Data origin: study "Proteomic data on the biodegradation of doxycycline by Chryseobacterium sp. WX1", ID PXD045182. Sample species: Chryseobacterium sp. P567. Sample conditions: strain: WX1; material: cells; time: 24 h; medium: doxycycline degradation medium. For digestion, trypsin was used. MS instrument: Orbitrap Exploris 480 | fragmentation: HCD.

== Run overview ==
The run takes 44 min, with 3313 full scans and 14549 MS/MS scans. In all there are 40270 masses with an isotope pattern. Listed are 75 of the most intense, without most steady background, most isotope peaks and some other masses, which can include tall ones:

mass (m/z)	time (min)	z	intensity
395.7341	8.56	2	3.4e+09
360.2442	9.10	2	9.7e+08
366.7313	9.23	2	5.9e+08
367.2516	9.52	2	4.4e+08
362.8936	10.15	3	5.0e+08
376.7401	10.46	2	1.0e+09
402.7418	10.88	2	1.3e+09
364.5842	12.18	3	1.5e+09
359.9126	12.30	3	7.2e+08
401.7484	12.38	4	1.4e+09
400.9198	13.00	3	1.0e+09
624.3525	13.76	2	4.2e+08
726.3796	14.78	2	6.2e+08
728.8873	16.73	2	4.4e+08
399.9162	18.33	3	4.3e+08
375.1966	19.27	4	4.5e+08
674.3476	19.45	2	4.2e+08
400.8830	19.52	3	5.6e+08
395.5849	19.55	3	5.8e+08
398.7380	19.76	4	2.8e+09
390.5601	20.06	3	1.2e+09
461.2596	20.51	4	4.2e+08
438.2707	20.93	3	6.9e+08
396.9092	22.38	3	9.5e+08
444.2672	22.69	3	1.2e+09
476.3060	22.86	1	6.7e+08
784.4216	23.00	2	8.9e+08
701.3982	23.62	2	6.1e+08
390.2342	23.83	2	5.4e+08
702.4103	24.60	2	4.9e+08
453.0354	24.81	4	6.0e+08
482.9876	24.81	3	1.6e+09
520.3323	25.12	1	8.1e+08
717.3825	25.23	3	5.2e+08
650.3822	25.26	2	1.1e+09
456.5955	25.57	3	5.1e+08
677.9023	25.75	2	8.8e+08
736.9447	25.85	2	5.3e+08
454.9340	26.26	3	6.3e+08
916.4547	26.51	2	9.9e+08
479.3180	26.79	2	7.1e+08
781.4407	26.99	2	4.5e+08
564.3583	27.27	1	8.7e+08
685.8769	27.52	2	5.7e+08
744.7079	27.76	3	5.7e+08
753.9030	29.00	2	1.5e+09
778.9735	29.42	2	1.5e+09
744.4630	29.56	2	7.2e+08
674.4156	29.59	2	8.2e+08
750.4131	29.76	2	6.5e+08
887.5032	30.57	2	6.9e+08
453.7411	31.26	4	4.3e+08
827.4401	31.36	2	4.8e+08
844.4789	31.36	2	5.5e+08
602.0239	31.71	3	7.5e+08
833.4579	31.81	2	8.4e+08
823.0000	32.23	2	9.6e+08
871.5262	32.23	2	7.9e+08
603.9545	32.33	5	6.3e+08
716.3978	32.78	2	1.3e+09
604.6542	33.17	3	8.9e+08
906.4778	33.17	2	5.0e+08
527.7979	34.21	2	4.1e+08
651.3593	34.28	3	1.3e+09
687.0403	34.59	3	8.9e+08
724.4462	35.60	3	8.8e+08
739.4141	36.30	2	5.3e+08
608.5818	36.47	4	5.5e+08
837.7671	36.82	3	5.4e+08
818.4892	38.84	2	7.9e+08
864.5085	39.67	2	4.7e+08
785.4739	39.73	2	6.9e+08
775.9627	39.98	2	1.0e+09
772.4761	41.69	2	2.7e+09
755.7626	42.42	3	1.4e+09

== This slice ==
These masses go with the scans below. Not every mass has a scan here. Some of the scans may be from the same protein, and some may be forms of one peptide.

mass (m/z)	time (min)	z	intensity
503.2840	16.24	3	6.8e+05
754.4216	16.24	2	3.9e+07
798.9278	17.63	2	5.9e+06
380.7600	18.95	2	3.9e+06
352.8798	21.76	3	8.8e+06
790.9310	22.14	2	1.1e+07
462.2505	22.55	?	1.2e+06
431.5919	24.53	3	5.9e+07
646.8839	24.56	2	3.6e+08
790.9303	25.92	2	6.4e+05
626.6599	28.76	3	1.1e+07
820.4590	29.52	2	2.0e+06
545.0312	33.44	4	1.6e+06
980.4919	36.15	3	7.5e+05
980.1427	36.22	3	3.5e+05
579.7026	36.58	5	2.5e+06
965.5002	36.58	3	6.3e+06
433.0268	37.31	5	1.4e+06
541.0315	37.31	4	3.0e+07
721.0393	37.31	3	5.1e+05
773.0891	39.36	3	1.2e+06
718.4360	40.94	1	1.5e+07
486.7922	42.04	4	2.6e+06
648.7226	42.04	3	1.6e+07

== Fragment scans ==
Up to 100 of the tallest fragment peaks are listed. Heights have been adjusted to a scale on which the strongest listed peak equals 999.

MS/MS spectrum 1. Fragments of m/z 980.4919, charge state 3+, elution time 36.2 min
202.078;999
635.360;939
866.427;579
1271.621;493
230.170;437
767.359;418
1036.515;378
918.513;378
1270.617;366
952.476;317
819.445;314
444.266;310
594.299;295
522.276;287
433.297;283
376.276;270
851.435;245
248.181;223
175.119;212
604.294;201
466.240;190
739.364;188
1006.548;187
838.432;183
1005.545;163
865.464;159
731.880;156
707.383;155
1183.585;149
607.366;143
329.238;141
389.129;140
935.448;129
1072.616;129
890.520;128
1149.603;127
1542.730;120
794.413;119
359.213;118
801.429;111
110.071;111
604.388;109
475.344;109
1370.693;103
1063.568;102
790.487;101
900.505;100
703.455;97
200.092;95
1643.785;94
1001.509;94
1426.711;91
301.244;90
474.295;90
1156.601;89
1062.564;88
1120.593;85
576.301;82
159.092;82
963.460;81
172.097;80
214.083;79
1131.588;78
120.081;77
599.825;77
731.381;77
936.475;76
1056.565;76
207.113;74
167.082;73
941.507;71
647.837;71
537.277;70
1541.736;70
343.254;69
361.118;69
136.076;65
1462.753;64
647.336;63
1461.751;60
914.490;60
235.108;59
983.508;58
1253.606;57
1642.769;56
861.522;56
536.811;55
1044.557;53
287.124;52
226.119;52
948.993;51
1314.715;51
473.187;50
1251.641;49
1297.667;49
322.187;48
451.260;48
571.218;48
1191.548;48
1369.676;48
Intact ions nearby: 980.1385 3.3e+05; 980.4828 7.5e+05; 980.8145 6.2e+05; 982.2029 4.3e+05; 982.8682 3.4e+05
Peak identities:
120.081 immonium F
136.076 immonium Y
175.119 y1
230.170 tag ion
322.187 y2
359.213 b1
466.240 y4
522.276 b2
537.277 y5
594.299 y6
607.366 a3
635.360 b3
707.383 y7
794.413 y8
801.429 b5-H2O
819.445 b5
851.435 y9
890.520 a6
900.505 b6-H2O
918.513 b6
1005.545 b7
1006.548 b7 iso1
1036.515 y11
1044.557 b8-H2O
1062.564 b8
1063.568 b8 iso1
1131.588 b9-H2O
1149.603 b9
1183.585 y12
1270.617 y13
1271.621 y13 iso1
1369.676 y14
1426.711 y15
1541.736 y16
1542.730 y16 iso1
1642.769 y17
1643.785 y17 iso1
Leading candidate: (tmt)-EYLPSVSGSM(ox)TN(deam)GVSFGQGSLGAGSFR picked at isotope +1 (65%); alternatively (tmt)-EYLPSVSGSM(ox)TNGVSFGQGSLGAGSFR picked at isotope +2 (25%)

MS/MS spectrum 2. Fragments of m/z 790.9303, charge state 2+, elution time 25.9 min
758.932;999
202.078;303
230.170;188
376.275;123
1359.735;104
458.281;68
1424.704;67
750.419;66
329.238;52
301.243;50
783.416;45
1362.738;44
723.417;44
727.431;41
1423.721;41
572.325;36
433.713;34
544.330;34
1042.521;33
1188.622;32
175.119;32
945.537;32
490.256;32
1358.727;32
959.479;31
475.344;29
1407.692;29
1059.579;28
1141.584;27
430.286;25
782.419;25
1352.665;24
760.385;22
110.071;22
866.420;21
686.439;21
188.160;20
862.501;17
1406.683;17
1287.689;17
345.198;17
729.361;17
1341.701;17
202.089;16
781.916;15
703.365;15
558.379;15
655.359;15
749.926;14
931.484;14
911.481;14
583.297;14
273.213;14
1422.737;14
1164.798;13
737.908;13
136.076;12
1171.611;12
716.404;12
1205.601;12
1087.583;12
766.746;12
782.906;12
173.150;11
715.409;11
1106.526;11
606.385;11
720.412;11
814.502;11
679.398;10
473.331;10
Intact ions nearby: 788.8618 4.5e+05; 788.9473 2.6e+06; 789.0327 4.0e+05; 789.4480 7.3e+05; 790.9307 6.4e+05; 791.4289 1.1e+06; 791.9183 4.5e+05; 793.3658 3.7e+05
Peak identities:
230.170 tag ion
301.243 a1
329.238 b1
376.275 y1
430.286 a2
458.281 b2
475.344 y2
544.330 a3
558.379 y3-CH4SO
572.325 b3
686.439 y4-CH4SO
703.365 b4
758.932 p-CH4SO^2
760.385 b5
782.419 p-NH3^2
814.502 y6-CH4SO
931.484 a7
945.537 y7-CH4SO
959.479 b7
1042.521 b8-CH4SO
1059.579 y8-CH4SO
1106.526 b8
1141.584 b9-CH4SO
1188.622 y9-CH4SO
Leading candidate: (tmt)-VENMGAQM(ox)VK(tmt) (85%); alternatively (tmt)-VENM(ox)GAQMVK(tmt) (15%)

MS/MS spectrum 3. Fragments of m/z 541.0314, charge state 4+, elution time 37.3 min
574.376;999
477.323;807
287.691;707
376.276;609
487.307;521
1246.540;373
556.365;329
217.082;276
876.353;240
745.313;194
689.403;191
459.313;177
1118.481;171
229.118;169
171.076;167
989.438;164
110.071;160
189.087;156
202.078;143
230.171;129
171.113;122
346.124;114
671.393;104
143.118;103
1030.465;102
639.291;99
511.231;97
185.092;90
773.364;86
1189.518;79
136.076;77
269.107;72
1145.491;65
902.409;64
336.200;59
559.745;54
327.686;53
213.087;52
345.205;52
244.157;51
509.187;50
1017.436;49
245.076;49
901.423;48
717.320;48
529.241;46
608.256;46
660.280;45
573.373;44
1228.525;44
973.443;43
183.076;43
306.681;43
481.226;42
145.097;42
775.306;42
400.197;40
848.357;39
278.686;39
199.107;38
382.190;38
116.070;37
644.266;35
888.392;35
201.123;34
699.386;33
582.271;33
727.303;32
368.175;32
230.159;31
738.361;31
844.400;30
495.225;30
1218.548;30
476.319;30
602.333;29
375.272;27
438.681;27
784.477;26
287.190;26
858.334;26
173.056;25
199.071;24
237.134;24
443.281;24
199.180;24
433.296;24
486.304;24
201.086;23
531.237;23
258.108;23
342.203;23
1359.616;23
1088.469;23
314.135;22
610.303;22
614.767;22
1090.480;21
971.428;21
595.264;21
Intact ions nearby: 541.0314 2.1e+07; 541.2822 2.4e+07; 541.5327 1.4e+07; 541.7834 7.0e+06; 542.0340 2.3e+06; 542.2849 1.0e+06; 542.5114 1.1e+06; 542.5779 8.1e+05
Peak identities:
110.071 immonium H
136.076 immonium Y
143.118 internal-GI-CO
171.113 internal-GI
183.076 internal-EA-H2O
185.092 internal-DP-CO
189.087 a2
199.071 b2-H2O
199.107 internal-PT
201.086 internal-EA
201.123 internal-ID-CO
213.087 internal-DP
217.082 b2
229.118 internal-ID
230.159 y2-H2O^2
230.171 tag ion
237.134 internal-VH
245.076 internal-DE
258.108 internal-EAG
269.107 internal-HM
278.686 y3-H2O^2
287.691 y3^2
314.135 internal-DPT
336.200 y4-H2O^2
342.203 internal-IID
345.205 y4^2
346.124 b3
368.175 internal-VHM
376.276 y1
382.190 internal-HML
400.197 internal-YVH
438.681 b7^2
459.313 y2-H2O
477.323 y2
495.225 b8^2
509.187 b4
511.231 internal-HMLE
529.241 internal-EYVH
531.237 internal-YVHM
556.365 y3-H2O
559.745 b9^2
574.376 y3
595.264 b10^2
608.256 b5
614.767 b11-H2O^2
671.393 y4-H2O
689.403 y4
717.320 a6
727.303 b6-H2O
745.313 b6
784.477 y5-H2O
848.357 a7
876.353 b7
971.428 b8-H2O
989.438 b8
1090.480 a9
1118.481 b9
1189.518 b10
1218.548 a11
1228.525 b11-H2O
1246.540 b11
1359.616 b12
Leading candidate: TDEYVHMLEAGIIDPTK(tmt) (99%)

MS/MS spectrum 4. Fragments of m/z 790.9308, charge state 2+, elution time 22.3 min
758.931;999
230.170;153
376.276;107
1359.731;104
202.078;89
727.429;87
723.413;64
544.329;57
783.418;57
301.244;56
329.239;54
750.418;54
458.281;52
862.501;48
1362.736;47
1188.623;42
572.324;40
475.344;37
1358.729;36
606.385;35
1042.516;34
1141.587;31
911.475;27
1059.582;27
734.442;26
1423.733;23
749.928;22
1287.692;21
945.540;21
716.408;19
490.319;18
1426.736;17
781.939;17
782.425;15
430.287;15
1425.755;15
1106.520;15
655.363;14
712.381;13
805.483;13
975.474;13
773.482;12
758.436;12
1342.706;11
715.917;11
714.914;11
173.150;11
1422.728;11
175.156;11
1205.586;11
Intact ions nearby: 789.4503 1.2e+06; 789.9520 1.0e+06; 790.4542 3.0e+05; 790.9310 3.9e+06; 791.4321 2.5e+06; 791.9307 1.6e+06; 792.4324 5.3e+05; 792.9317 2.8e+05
The same precursor as scan 2, but 4 min earlier. A modification may sit on another residue here, which would move the fragments between the two sites. Shared peaks include scan 2's b1, b2, b3, b8, y1 and y2.
Peak identities:
230.170 tag ion
301.244 a1
329.239 b1
376.276 y1
430.287 a2
458.281 b2
475.344 y2
544.329 a3
572.324 b3
606.385 y3
655.363 b4-CH4SO
712.381 b5-CH4SO
734.442 y4
758.931 p-CH4SO^2
782.425 p-NH3^2
783.418 b6-CH4SO
805.483 y5
862.501 y6
911.475 b7-CH4SO
945.540 y7-CH4SO
975.474 b7
1042.516 b8-CH4SO
1059.582 y8-CH4SO
1106.520 b8
1141.587 b9-CH4SO
1188.623 y9-CH4SO
1205.586 b9
Leading candidate: (tmt)-VENM(ox)GAQMVK(tmt) (99%)

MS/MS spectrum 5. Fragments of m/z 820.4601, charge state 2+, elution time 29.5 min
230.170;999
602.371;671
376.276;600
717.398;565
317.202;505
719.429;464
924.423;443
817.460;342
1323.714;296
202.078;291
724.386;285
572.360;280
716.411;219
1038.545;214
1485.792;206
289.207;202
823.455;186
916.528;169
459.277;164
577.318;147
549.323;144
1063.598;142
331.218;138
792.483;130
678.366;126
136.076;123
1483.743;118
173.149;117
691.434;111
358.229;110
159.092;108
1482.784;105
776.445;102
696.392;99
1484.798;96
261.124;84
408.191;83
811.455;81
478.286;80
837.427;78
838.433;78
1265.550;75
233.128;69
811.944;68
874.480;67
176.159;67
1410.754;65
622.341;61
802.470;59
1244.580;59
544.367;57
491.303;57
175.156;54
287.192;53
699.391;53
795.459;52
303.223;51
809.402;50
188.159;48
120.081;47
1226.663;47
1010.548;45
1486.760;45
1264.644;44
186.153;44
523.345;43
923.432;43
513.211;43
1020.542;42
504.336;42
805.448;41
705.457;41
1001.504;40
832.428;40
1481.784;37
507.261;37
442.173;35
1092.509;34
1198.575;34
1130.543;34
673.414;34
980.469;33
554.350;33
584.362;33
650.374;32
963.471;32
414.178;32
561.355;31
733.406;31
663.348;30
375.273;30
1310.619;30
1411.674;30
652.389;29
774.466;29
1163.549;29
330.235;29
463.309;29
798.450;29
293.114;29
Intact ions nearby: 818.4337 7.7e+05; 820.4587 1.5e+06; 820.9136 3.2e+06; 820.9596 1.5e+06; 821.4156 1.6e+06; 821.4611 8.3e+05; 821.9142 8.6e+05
Peak identities:
120.081 immonium F
136.076 immonium Y
230.170 tag ion
289.207 a1
317.202 b1
376.276 y1
408.191 internal-PYF
507.261 internal-PYFV
549.323 a3
577.318 b3
584.362 y3-H2O
602.371 y3
696.392 a4
699.391 y4-NH3
716.411 y4
724.386 b4
795.459 a5
805.448 b5-H2O
811.455 p-H2O^2
811.944 p-NH3^2
817.460 y5
823.455 b5
916.528 y6
1010.548 a7
1020.542 b7-H2O
1038.545 b7
1063.598 y7
1226.663 y8
1264.644 b9
1323.714 y9
Leading candidate: (tmt)-SPYFVTNPEK(tmt) (99%)

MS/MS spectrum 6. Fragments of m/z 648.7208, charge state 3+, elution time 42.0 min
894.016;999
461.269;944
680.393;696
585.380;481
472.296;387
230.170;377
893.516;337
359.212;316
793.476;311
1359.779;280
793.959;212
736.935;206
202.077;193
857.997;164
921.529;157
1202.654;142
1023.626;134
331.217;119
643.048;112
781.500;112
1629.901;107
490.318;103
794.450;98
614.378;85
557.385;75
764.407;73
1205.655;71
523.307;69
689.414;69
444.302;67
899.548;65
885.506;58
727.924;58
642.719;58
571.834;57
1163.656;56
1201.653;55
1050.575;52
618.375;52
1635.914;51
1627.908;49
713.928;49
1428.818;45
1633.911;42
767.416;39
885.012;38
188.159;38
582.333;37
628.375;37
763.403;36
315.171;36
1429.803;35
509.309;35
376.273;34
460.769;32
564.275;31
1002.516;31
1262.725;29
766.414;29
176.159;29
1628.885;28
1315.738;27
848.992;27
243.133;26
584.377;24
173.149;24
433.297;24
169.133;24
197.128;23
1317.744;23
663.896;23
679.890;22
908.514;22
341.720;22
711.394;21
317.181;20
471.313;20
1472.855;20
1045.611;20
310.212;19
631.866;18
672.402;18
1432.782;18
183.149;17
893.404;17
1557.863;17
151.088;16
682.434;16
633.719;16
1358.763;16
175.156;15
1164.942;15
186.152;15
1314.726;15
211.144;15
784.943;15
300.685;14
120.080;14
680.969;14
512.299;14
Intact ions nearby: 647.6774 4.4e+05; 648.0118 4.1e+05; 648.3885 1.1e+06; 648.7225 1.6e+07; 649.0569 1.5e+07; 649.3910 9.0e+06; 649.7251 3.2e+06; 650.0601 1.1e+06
Peak identities:
169.133 internal-PV-CO
183.149 internal-LP-CO
197.128 internal-PV
211.144 internal-LP
230.170 tag ion
310.212 internal-LPV
331.217 a1
359.212 b1
376.273 y1
433.297 y2
444.302 a2
472.296 b2
490.318 y3
557.385 a3
582.333 y9^2
585.380 b3
618.375 y4
631.866 y10^2
642.719 p-H2O^3
643.048 p-NH3^3
680.393 y11^2
682.434 b4
689.414 y5
727.924 y12-H2O^2
736.935 y12^2
781.500 b5
793.476 y13^2
899.548 y7
1045.611 b7
1050.575 y8
1163.656 y9
1262.725 y10
1359.779 y11
1472.855 y12
Leading candidate: (tmt)-ELLPVLEPIAQGGK(tmt) plus a sodium ion in place of a proton (+21.982 Da), site not determined (90%)

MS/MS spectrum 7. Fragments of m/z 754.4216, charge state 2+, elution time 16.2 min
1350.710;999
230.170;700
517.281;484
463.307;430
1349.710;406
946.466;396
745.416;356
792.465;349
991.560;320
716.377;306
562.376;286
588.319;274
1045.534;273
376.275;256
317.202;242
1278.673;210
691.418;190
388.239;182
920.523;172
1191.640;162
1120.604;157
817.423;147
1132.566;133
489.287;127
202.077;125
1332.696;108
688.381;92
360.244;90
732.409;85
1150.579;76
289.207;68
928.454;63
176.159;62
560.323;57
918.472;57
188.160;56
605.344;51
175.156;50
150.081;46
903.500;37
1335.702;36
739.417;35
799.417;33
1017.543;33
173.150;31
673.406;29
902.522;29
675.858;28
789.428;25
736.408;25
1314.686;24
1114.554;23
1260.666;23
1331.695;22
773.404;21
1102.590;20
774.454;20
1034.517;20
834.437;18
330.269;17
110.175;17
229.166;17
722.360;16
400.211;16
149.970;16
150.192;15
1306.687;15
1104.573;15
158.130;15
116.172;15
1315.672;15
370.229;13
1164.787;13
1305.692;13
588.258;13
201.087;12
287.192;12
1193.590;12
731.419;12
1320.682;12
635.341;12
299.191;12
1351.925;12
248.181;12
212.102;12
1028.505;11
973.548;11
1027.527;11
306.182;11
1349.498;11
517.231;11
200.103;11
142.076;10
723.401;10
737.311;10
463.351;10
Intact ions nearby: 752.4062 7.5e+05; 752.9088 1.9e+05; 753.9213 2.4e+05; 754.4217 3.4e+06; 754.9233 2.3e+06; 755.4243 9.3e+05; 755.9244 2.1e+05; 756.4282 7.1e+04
Peak identities:
200.103 internal-AQ
201.087 internal-AE
230.170 tag ion
289.207 a1
317.202 b1
360.244 a2
370.229 b2-H2O
376.275 y1
388.239 b2
463.307 y2
489.287 a3
517.281 b3
560.323 a4
562.376 y3
588.319 b4
673.406 y4-H2O
688.381 a5
691.418 y4
716.377 b5
745.416 p-H2O^2
774.454 y5-H2O
789.428 a6
792.465 y5
799.417 b6-H2O
817.423 b6
903.500 y6-NH3
918.472 a7
920.523 y6
928.454 b7-H2O
946.466 b7
973.548 y7-H2O
991.560 y7
1017.543 a8
1027.527 b8-H2O
1028.505 b8-NH3
1045.534 b8
1102.590 y8-H2O
1104.573 a9
1114.554 b9-H2O
1120.604 y8
1132.566 b9
1191.640 y9
Leading candidate: (tmt)-SAEAQTEVSK(tmt) (99%)

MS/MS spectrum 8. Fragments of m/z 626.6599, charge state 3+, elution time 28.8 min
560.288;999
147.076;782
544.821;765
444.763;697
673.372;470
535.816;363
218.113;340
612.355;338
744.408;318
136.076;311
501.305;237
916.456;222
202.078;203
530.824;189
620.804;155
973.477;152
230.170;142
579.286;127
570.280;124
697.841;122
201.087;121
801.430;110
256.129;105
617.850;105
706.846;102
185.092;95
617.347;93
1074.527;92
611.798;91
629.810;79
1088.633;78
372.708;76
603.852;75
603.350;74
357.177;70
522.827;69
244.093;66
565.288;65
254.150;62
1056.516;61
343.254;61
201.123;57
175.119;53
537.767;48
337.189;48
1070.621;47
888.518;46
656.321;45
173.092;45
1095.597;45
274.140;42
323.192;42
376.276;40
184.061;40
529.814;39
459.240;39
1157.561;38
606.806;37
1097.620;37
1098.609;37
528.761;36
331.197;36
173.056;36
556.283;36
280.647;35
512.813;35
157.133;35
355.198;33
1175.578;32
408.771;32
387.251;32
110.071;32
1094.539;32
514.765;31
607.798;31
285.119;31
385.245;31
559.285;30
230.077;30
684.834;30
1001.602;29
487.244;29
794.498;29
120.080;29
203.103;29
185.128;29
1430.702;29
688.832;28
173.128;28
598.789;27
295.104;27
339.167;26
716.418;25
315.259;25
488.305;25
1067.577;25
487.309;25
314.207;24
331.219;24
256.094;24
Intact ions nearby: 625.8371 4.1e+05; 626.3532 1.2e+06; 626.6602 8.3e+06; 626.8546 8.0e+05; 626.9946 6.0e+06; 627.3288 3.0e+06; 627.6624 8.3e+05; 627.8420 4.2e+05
Peak identities:
147.076 y1
201.087 y2-NH3
218.113 y2
230.077 internal-GDG
230.170 tag ion
244.093 internal-AGD
256.129 internal-TTA-H2O
274.140 internal-TTA
314.207 internal-TVL
331.197 y3
331.219 b1
357.177 internal-DIAG
385.245 internal-ATVL
560.288 b3
673.372 b4
716.418 a5
744.408 b5
801.430 b6
916.456 b7
973.477 b8
1056.516 b9-H2O
1074.527 b9
1157.561 b10-H2O
1175.578 b10
1430.702 b13-H2O
Leading candidate: (tmt)-TNDIAGDGTTTATVLAQ (99%)

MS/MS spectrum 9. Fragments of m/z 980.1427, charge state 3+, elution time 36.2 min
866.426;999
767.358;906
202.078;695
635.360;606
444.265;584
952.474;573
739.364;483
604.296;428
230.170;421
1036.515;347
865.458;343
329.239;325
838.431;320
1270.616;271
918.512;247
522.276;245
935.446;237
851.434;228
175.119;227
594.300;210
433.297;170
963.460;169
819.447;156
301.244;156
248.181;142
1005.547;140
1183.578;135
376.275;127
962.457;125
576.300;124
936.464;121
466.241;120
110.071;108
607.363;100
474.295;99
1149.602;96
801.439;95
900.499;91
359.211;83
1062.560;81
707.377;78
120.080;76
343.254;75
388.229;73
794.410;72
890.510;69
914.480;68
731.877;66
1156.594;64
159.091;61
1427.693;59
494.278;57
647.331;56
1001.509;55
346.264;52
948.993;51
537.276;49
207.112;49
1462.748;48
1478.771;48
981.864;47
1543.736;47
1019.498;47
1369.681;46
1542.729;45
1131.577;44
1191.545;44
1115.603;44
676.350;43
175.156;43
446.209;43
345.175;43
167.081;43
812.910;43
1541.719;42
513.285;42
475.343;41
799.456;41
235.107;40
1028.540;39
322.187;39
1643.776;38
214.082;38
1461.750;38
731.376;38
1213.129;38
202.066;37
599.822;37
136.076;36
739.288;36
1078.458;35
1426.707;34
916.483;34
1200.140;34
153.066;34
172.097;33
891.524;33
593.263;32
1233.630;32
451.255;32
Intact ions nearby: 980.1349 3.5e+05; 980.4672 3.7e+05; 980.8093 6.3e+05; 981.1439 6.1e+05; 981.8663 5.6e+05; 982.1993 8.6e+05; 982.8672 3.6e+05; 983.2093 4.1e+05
Peak identities:
120.080 immonium F
136.076 immonium Y
175.119 y1
230.170 tag ion
322.187 y2
359.211 b1
466.241 y4
494.278 a2
522.276 b2
537.276 y5
594.300 y6
607.363 a3
635.360 b3
676.350 y14-H2O^2
707.377 y7
794.410 y8
801.439 b5-H2O
819.447 b5
851.434 y9
900.499 b6-H2O
918.512 b6
962.457 y10-NH3
1005.547 b7
1019.498 y11-NH3
1036.515 y11
1062.560 b8
1131.577 b9-H2O
1149.602 b9
1183.578 y12
1270.616 y13
1369.681 y14
1426.707 y15
1541.719 y16
1542.729 y16 iso1
1543.736 y16 iso2
Leading candidate: (tmt)-EYLPSVSGSM(ox)TN(deam)GVSFGQGSLGAGSFR (90%)

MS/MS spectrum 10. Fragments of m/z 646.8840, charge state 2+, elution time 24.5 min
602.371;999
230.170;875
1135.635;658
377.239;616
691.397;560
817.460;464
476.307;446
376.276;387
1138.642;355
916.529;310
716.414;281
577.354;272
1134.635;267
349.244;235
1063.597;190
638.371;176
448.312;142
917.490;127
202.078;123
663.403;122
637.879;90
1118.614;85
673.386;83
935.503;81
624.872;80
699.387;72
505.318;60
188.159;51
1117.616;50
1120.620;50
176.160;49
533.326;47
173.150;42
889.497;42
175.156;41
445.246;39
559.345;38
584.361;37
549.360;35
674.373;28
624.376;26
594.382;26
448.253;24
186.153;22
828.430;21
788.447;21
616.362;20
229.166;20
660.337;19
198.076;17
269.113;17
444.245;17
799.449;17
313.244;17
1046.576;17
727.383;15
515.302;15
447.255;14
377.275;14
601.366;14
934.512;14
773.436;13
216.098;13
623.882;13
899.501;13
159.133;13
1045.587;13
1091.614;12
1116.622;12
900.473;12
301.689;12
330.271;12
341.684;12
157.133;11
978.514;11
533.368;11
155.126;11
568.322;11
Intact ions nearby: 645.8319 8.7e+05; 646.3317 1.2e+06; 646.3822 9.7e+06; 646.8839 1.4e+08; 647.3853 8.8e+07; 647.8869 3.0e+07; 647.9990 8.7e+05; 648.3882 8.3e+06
Compared with scan 5, this peptide measures about 347.15 Da lighter. The peaks in common include scan 5's y1, y3, y4, y5 and y6. Moved by the same mass: scan 5's b4 to 377.239 (b1 here), b5 to 476.307 (b2 here), b7 to 691.397 (b4 here), b9 to 917.490 (b6 here).
Peak identities:
216.098 internal-TN
230.170 tag ion
349.244 a1
376.276 y1
377.239 b1
448.312 a2
476.307 b2
505.318 y2
549.360 a3
559.345 b3-H2O
577.354 b3
584.361 y3-H2O
602.371 y3
637.879 p-H2O^2
638.371 p-NH3^2
663.403 a4
673.386 b4-H2O
674.373 b4-NH3
691.397 b4
699.387 y4-NH3
716.414 y4
788.447 b5
799.449 y5-H2O
817.460 y5
889.497 a6
899.501 y6-NH3
900.473 b6-NH3
916.529 y6
917.490 b6
Leading candidate: (tmt)-FVTNPEK(tmt) (99%)

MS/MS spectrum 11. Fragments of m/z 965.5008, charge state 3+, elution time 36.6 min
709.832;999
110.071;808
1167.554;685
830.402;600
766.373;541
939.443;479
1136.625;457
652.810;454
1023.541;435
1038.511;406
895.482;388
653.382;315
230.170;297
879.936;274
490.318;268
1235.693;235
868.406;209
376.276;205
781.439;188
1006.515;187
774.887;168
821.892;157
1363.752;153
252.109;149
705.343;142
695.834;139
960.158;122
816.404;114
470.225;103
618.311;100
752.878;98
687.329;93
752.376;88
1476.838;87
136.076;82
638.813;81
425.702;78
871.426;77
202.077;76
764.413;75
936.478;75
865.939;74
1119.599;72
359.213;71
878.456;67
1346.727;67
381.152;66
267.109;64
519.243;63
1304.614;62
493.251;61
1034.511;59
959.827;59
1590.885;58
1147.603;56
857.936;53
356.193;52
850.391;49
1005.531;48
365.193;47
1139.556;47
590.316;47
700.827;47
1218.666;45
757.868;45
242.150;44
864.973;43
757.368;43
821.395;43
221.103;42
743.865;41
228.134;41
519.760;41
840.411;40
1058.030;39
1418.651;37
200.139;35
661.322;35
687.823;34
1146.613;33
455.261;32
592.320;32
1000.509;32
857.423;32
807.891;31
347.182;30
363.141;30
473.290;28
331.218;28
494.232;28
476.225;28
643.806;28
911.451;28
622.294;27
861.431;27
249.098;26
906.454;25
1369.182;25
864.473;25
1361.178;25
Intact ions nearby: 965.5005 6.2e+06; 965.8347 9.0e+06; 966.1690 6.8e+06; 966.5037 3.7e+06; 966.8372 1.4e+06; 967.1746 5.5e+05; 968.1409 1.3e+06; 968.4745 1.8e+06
Peak identities:
110.071 immonium H
136.076 immonium Y
200.139 internal-NL-CO
228.134 internal-NL
230.170 tag ion
242.150 internal-LQ
249.098 internal-EH-H2O
252.109 internal-HN
267.109 internal-EH
331.218 a1
356.193 internal-NLQ
359.213 b1
363.141 internal-EHN-H2O
365.193 internal-HNL
376.276 y1
381.152 internal-EHN
455.261 internal-NLQV
473.290 y2-NH3
490.318 y2
493.251 internal-HNLQ
494.232 internal-EHNL
519.243 b2
590.316 a3
618.311 b3
643.806 b9-H2O^2
652.810 b9^2
653.382 y3
687.329 b4-H2O
700.827 b10-H2O^2
705.343 b4
709.832 b10^2
757.368 b11-H2O^2
757.868 b11-H2O^2 iso1
764.413 y4-NH3
766.373 b11^2
781.439 y4
821.395 b12-H2O^2
821.892 b12-NH3^2
830.402 b12^2
840.411 a5
850.391 b5-H2O
864.473 y12^2
864.973 y12^2 iso1
868.406 b5
871.426 b13-NH3^2
878.456 y5-NH3
879.936 b13^2
895.482 y5
911.451 a6
936.478 b14^2
939.443 b6
959.827 p-NH3^3
960.158 p-NH3^3 iso1
1000.509 b15^2
1005.531 y15-NH3^2
1006.515 y6-NH3
1023.541 y6
1038.511 b7
1119.599 y7-NH3
1136.625 y7
1139.556 a8
1167.554 b8
1218.666 y8-NH3
1235.693 y8
1304.614 b9
1346.727 y9-NH3
1363.752 y9
1418.651 b10
1476.838 y10
1590.885 y11
Leading candidate: (tmt)-EC(cam)VSYAVEHNLQVIQNQYNK(tmt) (99%)

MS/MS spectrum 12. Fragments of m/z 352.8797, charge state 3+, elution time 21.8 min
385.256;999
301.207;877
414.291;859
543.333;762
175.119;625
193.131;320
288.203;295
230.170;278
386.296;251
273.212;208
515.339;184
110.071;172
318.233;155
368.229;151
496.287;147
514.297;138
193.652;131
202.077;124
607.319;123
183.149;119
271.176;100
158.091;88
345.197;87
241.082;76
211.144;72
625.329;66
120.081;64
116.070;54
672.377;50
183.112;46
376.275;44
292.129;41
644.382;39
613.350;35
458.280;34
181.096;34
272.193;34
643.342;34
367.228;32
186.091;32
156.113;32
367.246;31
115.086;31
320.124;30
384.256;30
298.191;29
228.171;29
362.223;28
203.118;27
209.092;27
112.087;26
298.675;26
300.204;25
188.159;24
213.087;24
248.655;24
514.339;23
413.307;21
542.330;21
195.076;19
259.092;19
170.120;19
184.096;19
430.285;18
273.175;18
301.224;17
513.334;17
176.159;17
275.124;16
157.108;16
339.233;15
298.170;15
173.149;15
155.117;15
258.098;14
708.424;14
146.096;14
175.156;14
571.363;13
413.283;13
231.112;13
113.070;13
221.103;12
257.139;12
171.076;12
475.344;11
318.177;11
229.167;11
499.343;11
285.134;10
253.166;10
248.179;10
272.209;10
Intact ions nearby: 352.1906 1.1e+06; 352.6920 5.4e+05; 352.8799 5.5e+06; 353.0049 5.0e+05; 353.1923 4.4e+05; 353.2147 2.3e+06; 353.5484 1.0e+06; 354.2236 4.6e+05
Peak identities:
112.087 immonium R-NH3
157.108 y1-H2O
158.091 y1-NH3
175.119 y1
183.149 internal-PL-CO
193.131 y3^2
211.144 internal-PL
230.170 tag ion
241.082 internal-EE-H2O
259.092 internal-EE
271.176 y2-NH3
273.212 a1
288.203 y2
301.207 b1
367.246 y3-H2O
368.229 y3-NH3
385.256 y3
386.296 a2
414.291 b2
496.287 y4-H2O
514.297 y4
515.339 a3
543.333 b3
625.329 y5-H2O
643.342 y5
644.382 a4
672.377 b4
Leading candidate: (tmt)-AIEEPLR (98%)

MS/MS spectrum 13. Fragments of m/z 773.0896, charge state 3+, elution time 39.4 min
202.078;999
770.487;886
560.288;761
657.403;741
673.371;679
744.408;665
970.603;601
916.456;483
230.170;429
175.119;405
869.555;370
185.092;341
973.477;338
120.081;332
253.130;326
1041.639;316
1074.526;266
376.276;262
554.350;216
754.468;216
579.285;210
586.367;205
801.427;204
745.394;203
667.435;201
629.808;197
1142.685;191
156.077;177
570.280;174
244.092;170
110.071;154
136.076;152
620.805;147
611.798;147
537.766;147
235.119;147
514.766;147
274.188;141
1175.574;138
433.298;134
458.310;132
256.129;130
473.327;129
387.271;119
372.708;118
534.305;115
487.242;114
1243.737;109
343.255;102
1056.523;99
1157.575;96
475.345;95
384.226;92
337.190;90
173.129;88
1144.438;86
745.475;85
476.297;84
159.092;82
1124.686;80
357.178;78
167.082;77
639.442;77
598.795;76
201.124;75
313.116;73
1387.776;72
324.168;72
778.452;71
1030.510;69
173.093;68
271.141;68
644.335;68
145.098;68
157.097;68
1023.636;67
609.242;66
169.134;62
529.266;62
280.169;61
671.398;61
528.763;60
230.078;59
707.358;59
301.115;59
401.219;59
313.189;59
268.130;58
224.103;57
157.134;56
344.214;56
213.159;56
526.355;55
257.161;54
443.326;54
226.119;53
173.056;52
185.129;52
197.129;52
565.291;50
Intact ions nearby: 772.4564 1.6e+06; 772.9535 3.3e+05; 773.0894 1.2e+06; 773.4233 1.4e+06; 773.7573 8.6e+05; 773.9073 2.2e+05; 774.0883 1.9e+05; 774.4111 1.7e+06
Relative to scan 8, the neutral mass is about 439.29 Da heavier. Recurring here: that scan's b3, b4, b5, b6, b7, b8, b9 and b10. Shifted by that mass: scan 8's y1 to 586.367 (y5 here), y2 to 657.403 (y6 here), y3 to 770.487 (y7 here).
Peak identities:
145.098 internal-TA-CO
157.134 internal-IA-CO
173.056 internal-GD
173.093 internal-TA
173.129 internal-TV-CO
175.119 y1
185.129 internal-IA
201.124 internal-TV
213.159 internal-VL
230.078 internal-ND
230.170 tag ion
244.092 internal-AGD
257.161 y2-NH3
271.141 internal-AQA
274.188 y2
301.115 internal-AGDG
313.189 internal-LAQ
357.178 internal-DIAG
384.226 internal-LAQA
387.271 y3
458.310 y4
560.288 b3
586.367 y5
657.403 y6
673.371 b4
744.408 b5
770.487 y7
801.427 b6
869.555 y8
916.456 b7
970.603 y9
973.477 b8
1023.636 y10-H2O
1041.639 y10
1056.523 b9-H2O
1074.526 b9
1124.686 y11-H2O
1142.685 y11
1175.574 b10
1243.737 y12
Leading candidate: (tmt)-TNDIAGDGTTTATVLAQAIVR (99%)

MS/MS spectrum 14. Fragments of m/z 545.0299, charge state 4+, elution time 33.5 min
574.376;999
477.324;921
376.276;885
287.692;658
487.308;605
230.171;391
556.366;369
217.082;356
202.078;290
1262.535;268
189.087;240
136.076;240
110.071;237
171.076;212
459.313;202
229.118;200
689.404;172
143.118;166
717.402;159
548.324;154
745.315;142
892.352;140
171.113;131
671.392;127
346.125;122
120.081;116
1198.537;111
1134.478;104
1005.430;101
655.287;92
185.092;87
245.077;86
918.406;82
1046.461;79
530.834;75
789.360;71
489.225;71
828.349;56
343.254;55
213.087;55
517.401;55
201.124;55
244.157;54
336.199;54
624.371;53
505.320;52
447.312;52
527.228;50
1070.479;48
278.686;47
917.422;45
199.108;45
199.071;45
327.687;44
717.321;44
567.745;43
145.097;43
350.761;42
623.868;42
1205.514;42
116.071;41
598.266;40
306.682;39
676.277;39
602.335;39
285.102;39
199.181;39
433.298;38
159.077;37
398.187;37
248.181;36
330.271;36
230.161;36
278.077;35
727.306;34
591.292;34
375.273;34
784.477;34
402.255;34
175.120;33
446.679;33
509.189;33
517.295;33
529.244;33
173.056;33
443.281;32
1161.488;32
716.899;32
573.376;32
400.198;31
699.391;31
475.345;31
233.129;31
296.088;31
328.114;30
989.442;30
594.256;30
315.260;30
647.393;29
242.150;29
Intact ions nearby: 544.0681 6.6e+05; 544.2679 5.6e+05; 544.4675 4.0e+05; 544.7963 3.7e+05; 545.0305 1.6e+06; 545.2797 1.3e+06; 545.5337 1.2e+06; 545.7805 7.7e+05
Relative to scan 3, this peptide measures about 15.99 Da heavier. The peaks in common include that scan's b3, b4, b6, y1, y2, y3, y3^2 and y4. Moved by the same mass, divided by the ion's charge: scan 3's b7 to 892.352, b7^2 to 446.679, b8 to 1005.430, b9 to 1134.478, b9^2 to 567.745.
Peak identities:
110.071 immonium H
136.076 immonium Y
143.118 internal-GI-CO
171.113 internal-GI
185.092 internal-DP-CO
189.087 a2
199.071 b2-H2O
199.108 internal-PT
201.124 internal-ID-CO
213.087 internal-DP
217.082 b2
229.118 internal-ID
230.161 y2-H2O^2
230.171 tag ion
242.150 internal-AGI
245.077 internal-DE
278.686 y3-H2O^2
285.102 internal-HM(ox)
287.692 y3^2
328.114 b3-H2O
336.199 y4-H2O^2
346.125 b3
376.276 y1
398.187 internal-HM(ox)L
400.198 internal-YVH
446.679 b7^2
459.313 y2-H2O
477.324 y2
509.189 b4
527.228 internal-HM(ox)LE
529.244 internal-EYVH
556.366 y3-H2O
567.745 b9^2
574.376 y3
594.256 b10-H2O^2
671.392 y4-H2O
689.404 y4
716.899 y11^2
717.321 a6
727.306 b6-H2O
745.315 b6
784.477 y5-H2O
828.349 b7-CH4SO
892.352 b7
1005.430 b8
1070.479 b9-CH4SO
1134.478 b9
1198.537 b11-CH4SO
1205.514 b10
1262.535 b11
Leading candidate: TDEYVHM(ox)LEAGIIDPTK(tmt) (99%)

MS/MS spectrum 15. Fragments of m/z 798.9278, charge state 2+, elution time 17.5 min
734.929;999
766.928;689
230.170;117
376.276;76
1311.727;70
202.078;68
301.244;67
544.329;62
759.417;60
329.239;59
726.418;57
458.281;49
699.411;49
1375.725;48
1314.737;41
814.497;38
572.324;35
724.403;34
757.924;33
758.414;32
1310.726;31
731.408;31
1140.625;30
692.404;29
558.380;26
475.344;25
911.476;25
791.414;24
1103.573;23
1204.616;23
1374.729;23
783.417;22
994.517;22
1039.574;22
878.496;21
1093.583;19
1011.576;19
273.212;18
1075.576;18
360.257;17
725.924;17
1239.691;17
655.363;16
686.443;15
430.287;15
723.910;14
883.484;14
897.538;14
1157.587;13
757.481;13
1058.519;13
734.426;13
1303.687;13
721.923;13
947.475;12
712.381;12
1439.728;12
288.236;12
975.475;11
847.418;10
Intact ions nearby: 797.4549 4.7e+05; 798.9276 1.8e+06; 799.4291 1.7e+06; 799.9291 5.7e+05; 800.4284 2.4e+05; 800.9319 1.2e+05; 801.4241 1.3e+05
Compared with scan 4, the neutral mass is about 15.99 Da heavier. Shared peaks include scan 4's b1, b2, b3, b7, y1 and y2. Shifted by that mass: scan 4's y6 to 878.496.
Peak identities:
230.170 tag ion
301.244 a1
329.239 b1
376.276 y1
430.287 a2
458.281 b2
475.344 y2
544.329 a3
558.380 y3-CH4SO
572.324 b3
655.363 b4-CH4SO
686.443 y4-CH4SO
712.381 b5-CH4SO
757.481 y5-CH4SO
766.928 p-CH4SO^2
783.417 b6-CH4SO
814.497 y6-CH4SO
847.418 b6
878.496 y6
911.476 b7-CH4SO
947.475 a7
975.475 b7
1058.519 b8-CH4SO
1075.576 y8-CH4SO
1157.587 b9-CH4SO
1204.616 y9-CH4SO
Leading candidate: (tmt)-VENM(ox)GAQM(ox)VK(tmt) (90%)

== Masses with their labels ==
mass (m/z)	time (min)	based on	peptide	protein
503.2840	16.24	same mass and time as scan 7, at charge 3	(tmt)-SAEAQTEVSK(tmt)	a variant or close relative of TolC family protein (A0A411DS24)
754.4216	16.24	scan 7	(tmt)-SAEAQTEVSK(tmt)	a variant or close relative of TolC family protein (A0A411DS24)
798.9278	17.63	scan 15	(tmt)-VENM(ox)GAQM(ox)VK(tmt)	groL
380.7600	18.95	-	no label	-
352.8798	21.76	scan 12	(tmt)-AIEEPLR	groL
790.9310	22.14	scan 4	(tmt)-VENM(ox)GAQMVK(tmt)	groL
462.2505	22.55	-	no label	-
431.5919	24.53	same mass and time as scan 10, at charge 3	(tmt)-FVTNPEK(tmt)	groL
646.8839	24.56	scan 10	(tmt)-FVTNPEK(tmt)	groL
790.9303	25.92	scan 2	(tmt)-VENMGAQM(ox)VK(tmt) (site uncertain)	groL
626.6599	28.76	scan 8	(tmt)-TNDIAGDGTTTATVLAQ	groL
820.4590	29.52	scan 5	(tmt)-SPYFVTNPEK(tmt)	groL
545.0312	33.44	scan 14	TDEYVHM(ox)LEAGIIDPTK(tmt)	groL
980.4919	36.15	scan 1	(tmt)-EYLPSVSGSM(ox)TN(deam)GVSFGQGSLGAGSFR picked at isotope +1 (uncertain)	TolC family protein (A0A411DS24)
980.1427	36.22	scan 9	(tmt)-EYLPSVSGSM(ox)TN(deam)GVSFGQGSLGAGSFR	TolC family protein (A0A411DS24)
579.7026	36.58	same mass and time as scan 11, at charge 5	(tmt)-EC(cam)VSYAVEHNLQVIQNQYNK(tmt)	TolC family protein (A0A411DS24)
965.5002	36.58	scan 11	(tmt)-EC(cam)VSYAVEHNLQVIQNQYNK(tmt)	TolC family protein (A0A411DS24)
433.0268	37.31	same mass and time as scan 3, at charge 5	TDEYVHMLEAGIIDPTK(tmt)	groL
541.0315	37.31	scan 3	TDEYVHMLEAGIIDPTK(tmt)	groL
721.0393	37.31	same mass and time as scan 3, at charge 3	TDEYVHMLEAGIIDPTK(tmt)	groL
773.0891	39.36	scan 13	(tmt)-TNDIAGDGTTTATVLAQAIVR	groL
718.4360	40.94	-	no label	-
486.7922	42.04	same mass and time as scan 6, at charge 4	(tmt)-ELLPVLEPIAQGGK(tmt) with a sodium ion in place of a proton (+21.982 Da) (unlocalised)	groL
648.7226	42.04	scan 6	(tmt)-ELLPVLEPIAQGGK(tmt), carrying a sodium ion in place of a proton (+21.982 Da) at an undetermined site	groL

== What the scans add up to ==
- Scans 1, 7, 9 and 11: 3 peptides of TolC family protein (EU348_18935, A0A411DS24, Chryseobacterium indologenes) or of its close relatives.
- Scans 2, 3, 4, 5, 6, 8, 10, 12, 13, 14 and 15: 8 peptides of Chaperonin GroEL (groL, A0A411DKB4, Chryseobacterium indologenes). These scans cover residues 65-74, 80-100, 201-210, 232-245, 446-452 and 482-498 of its 541 residues.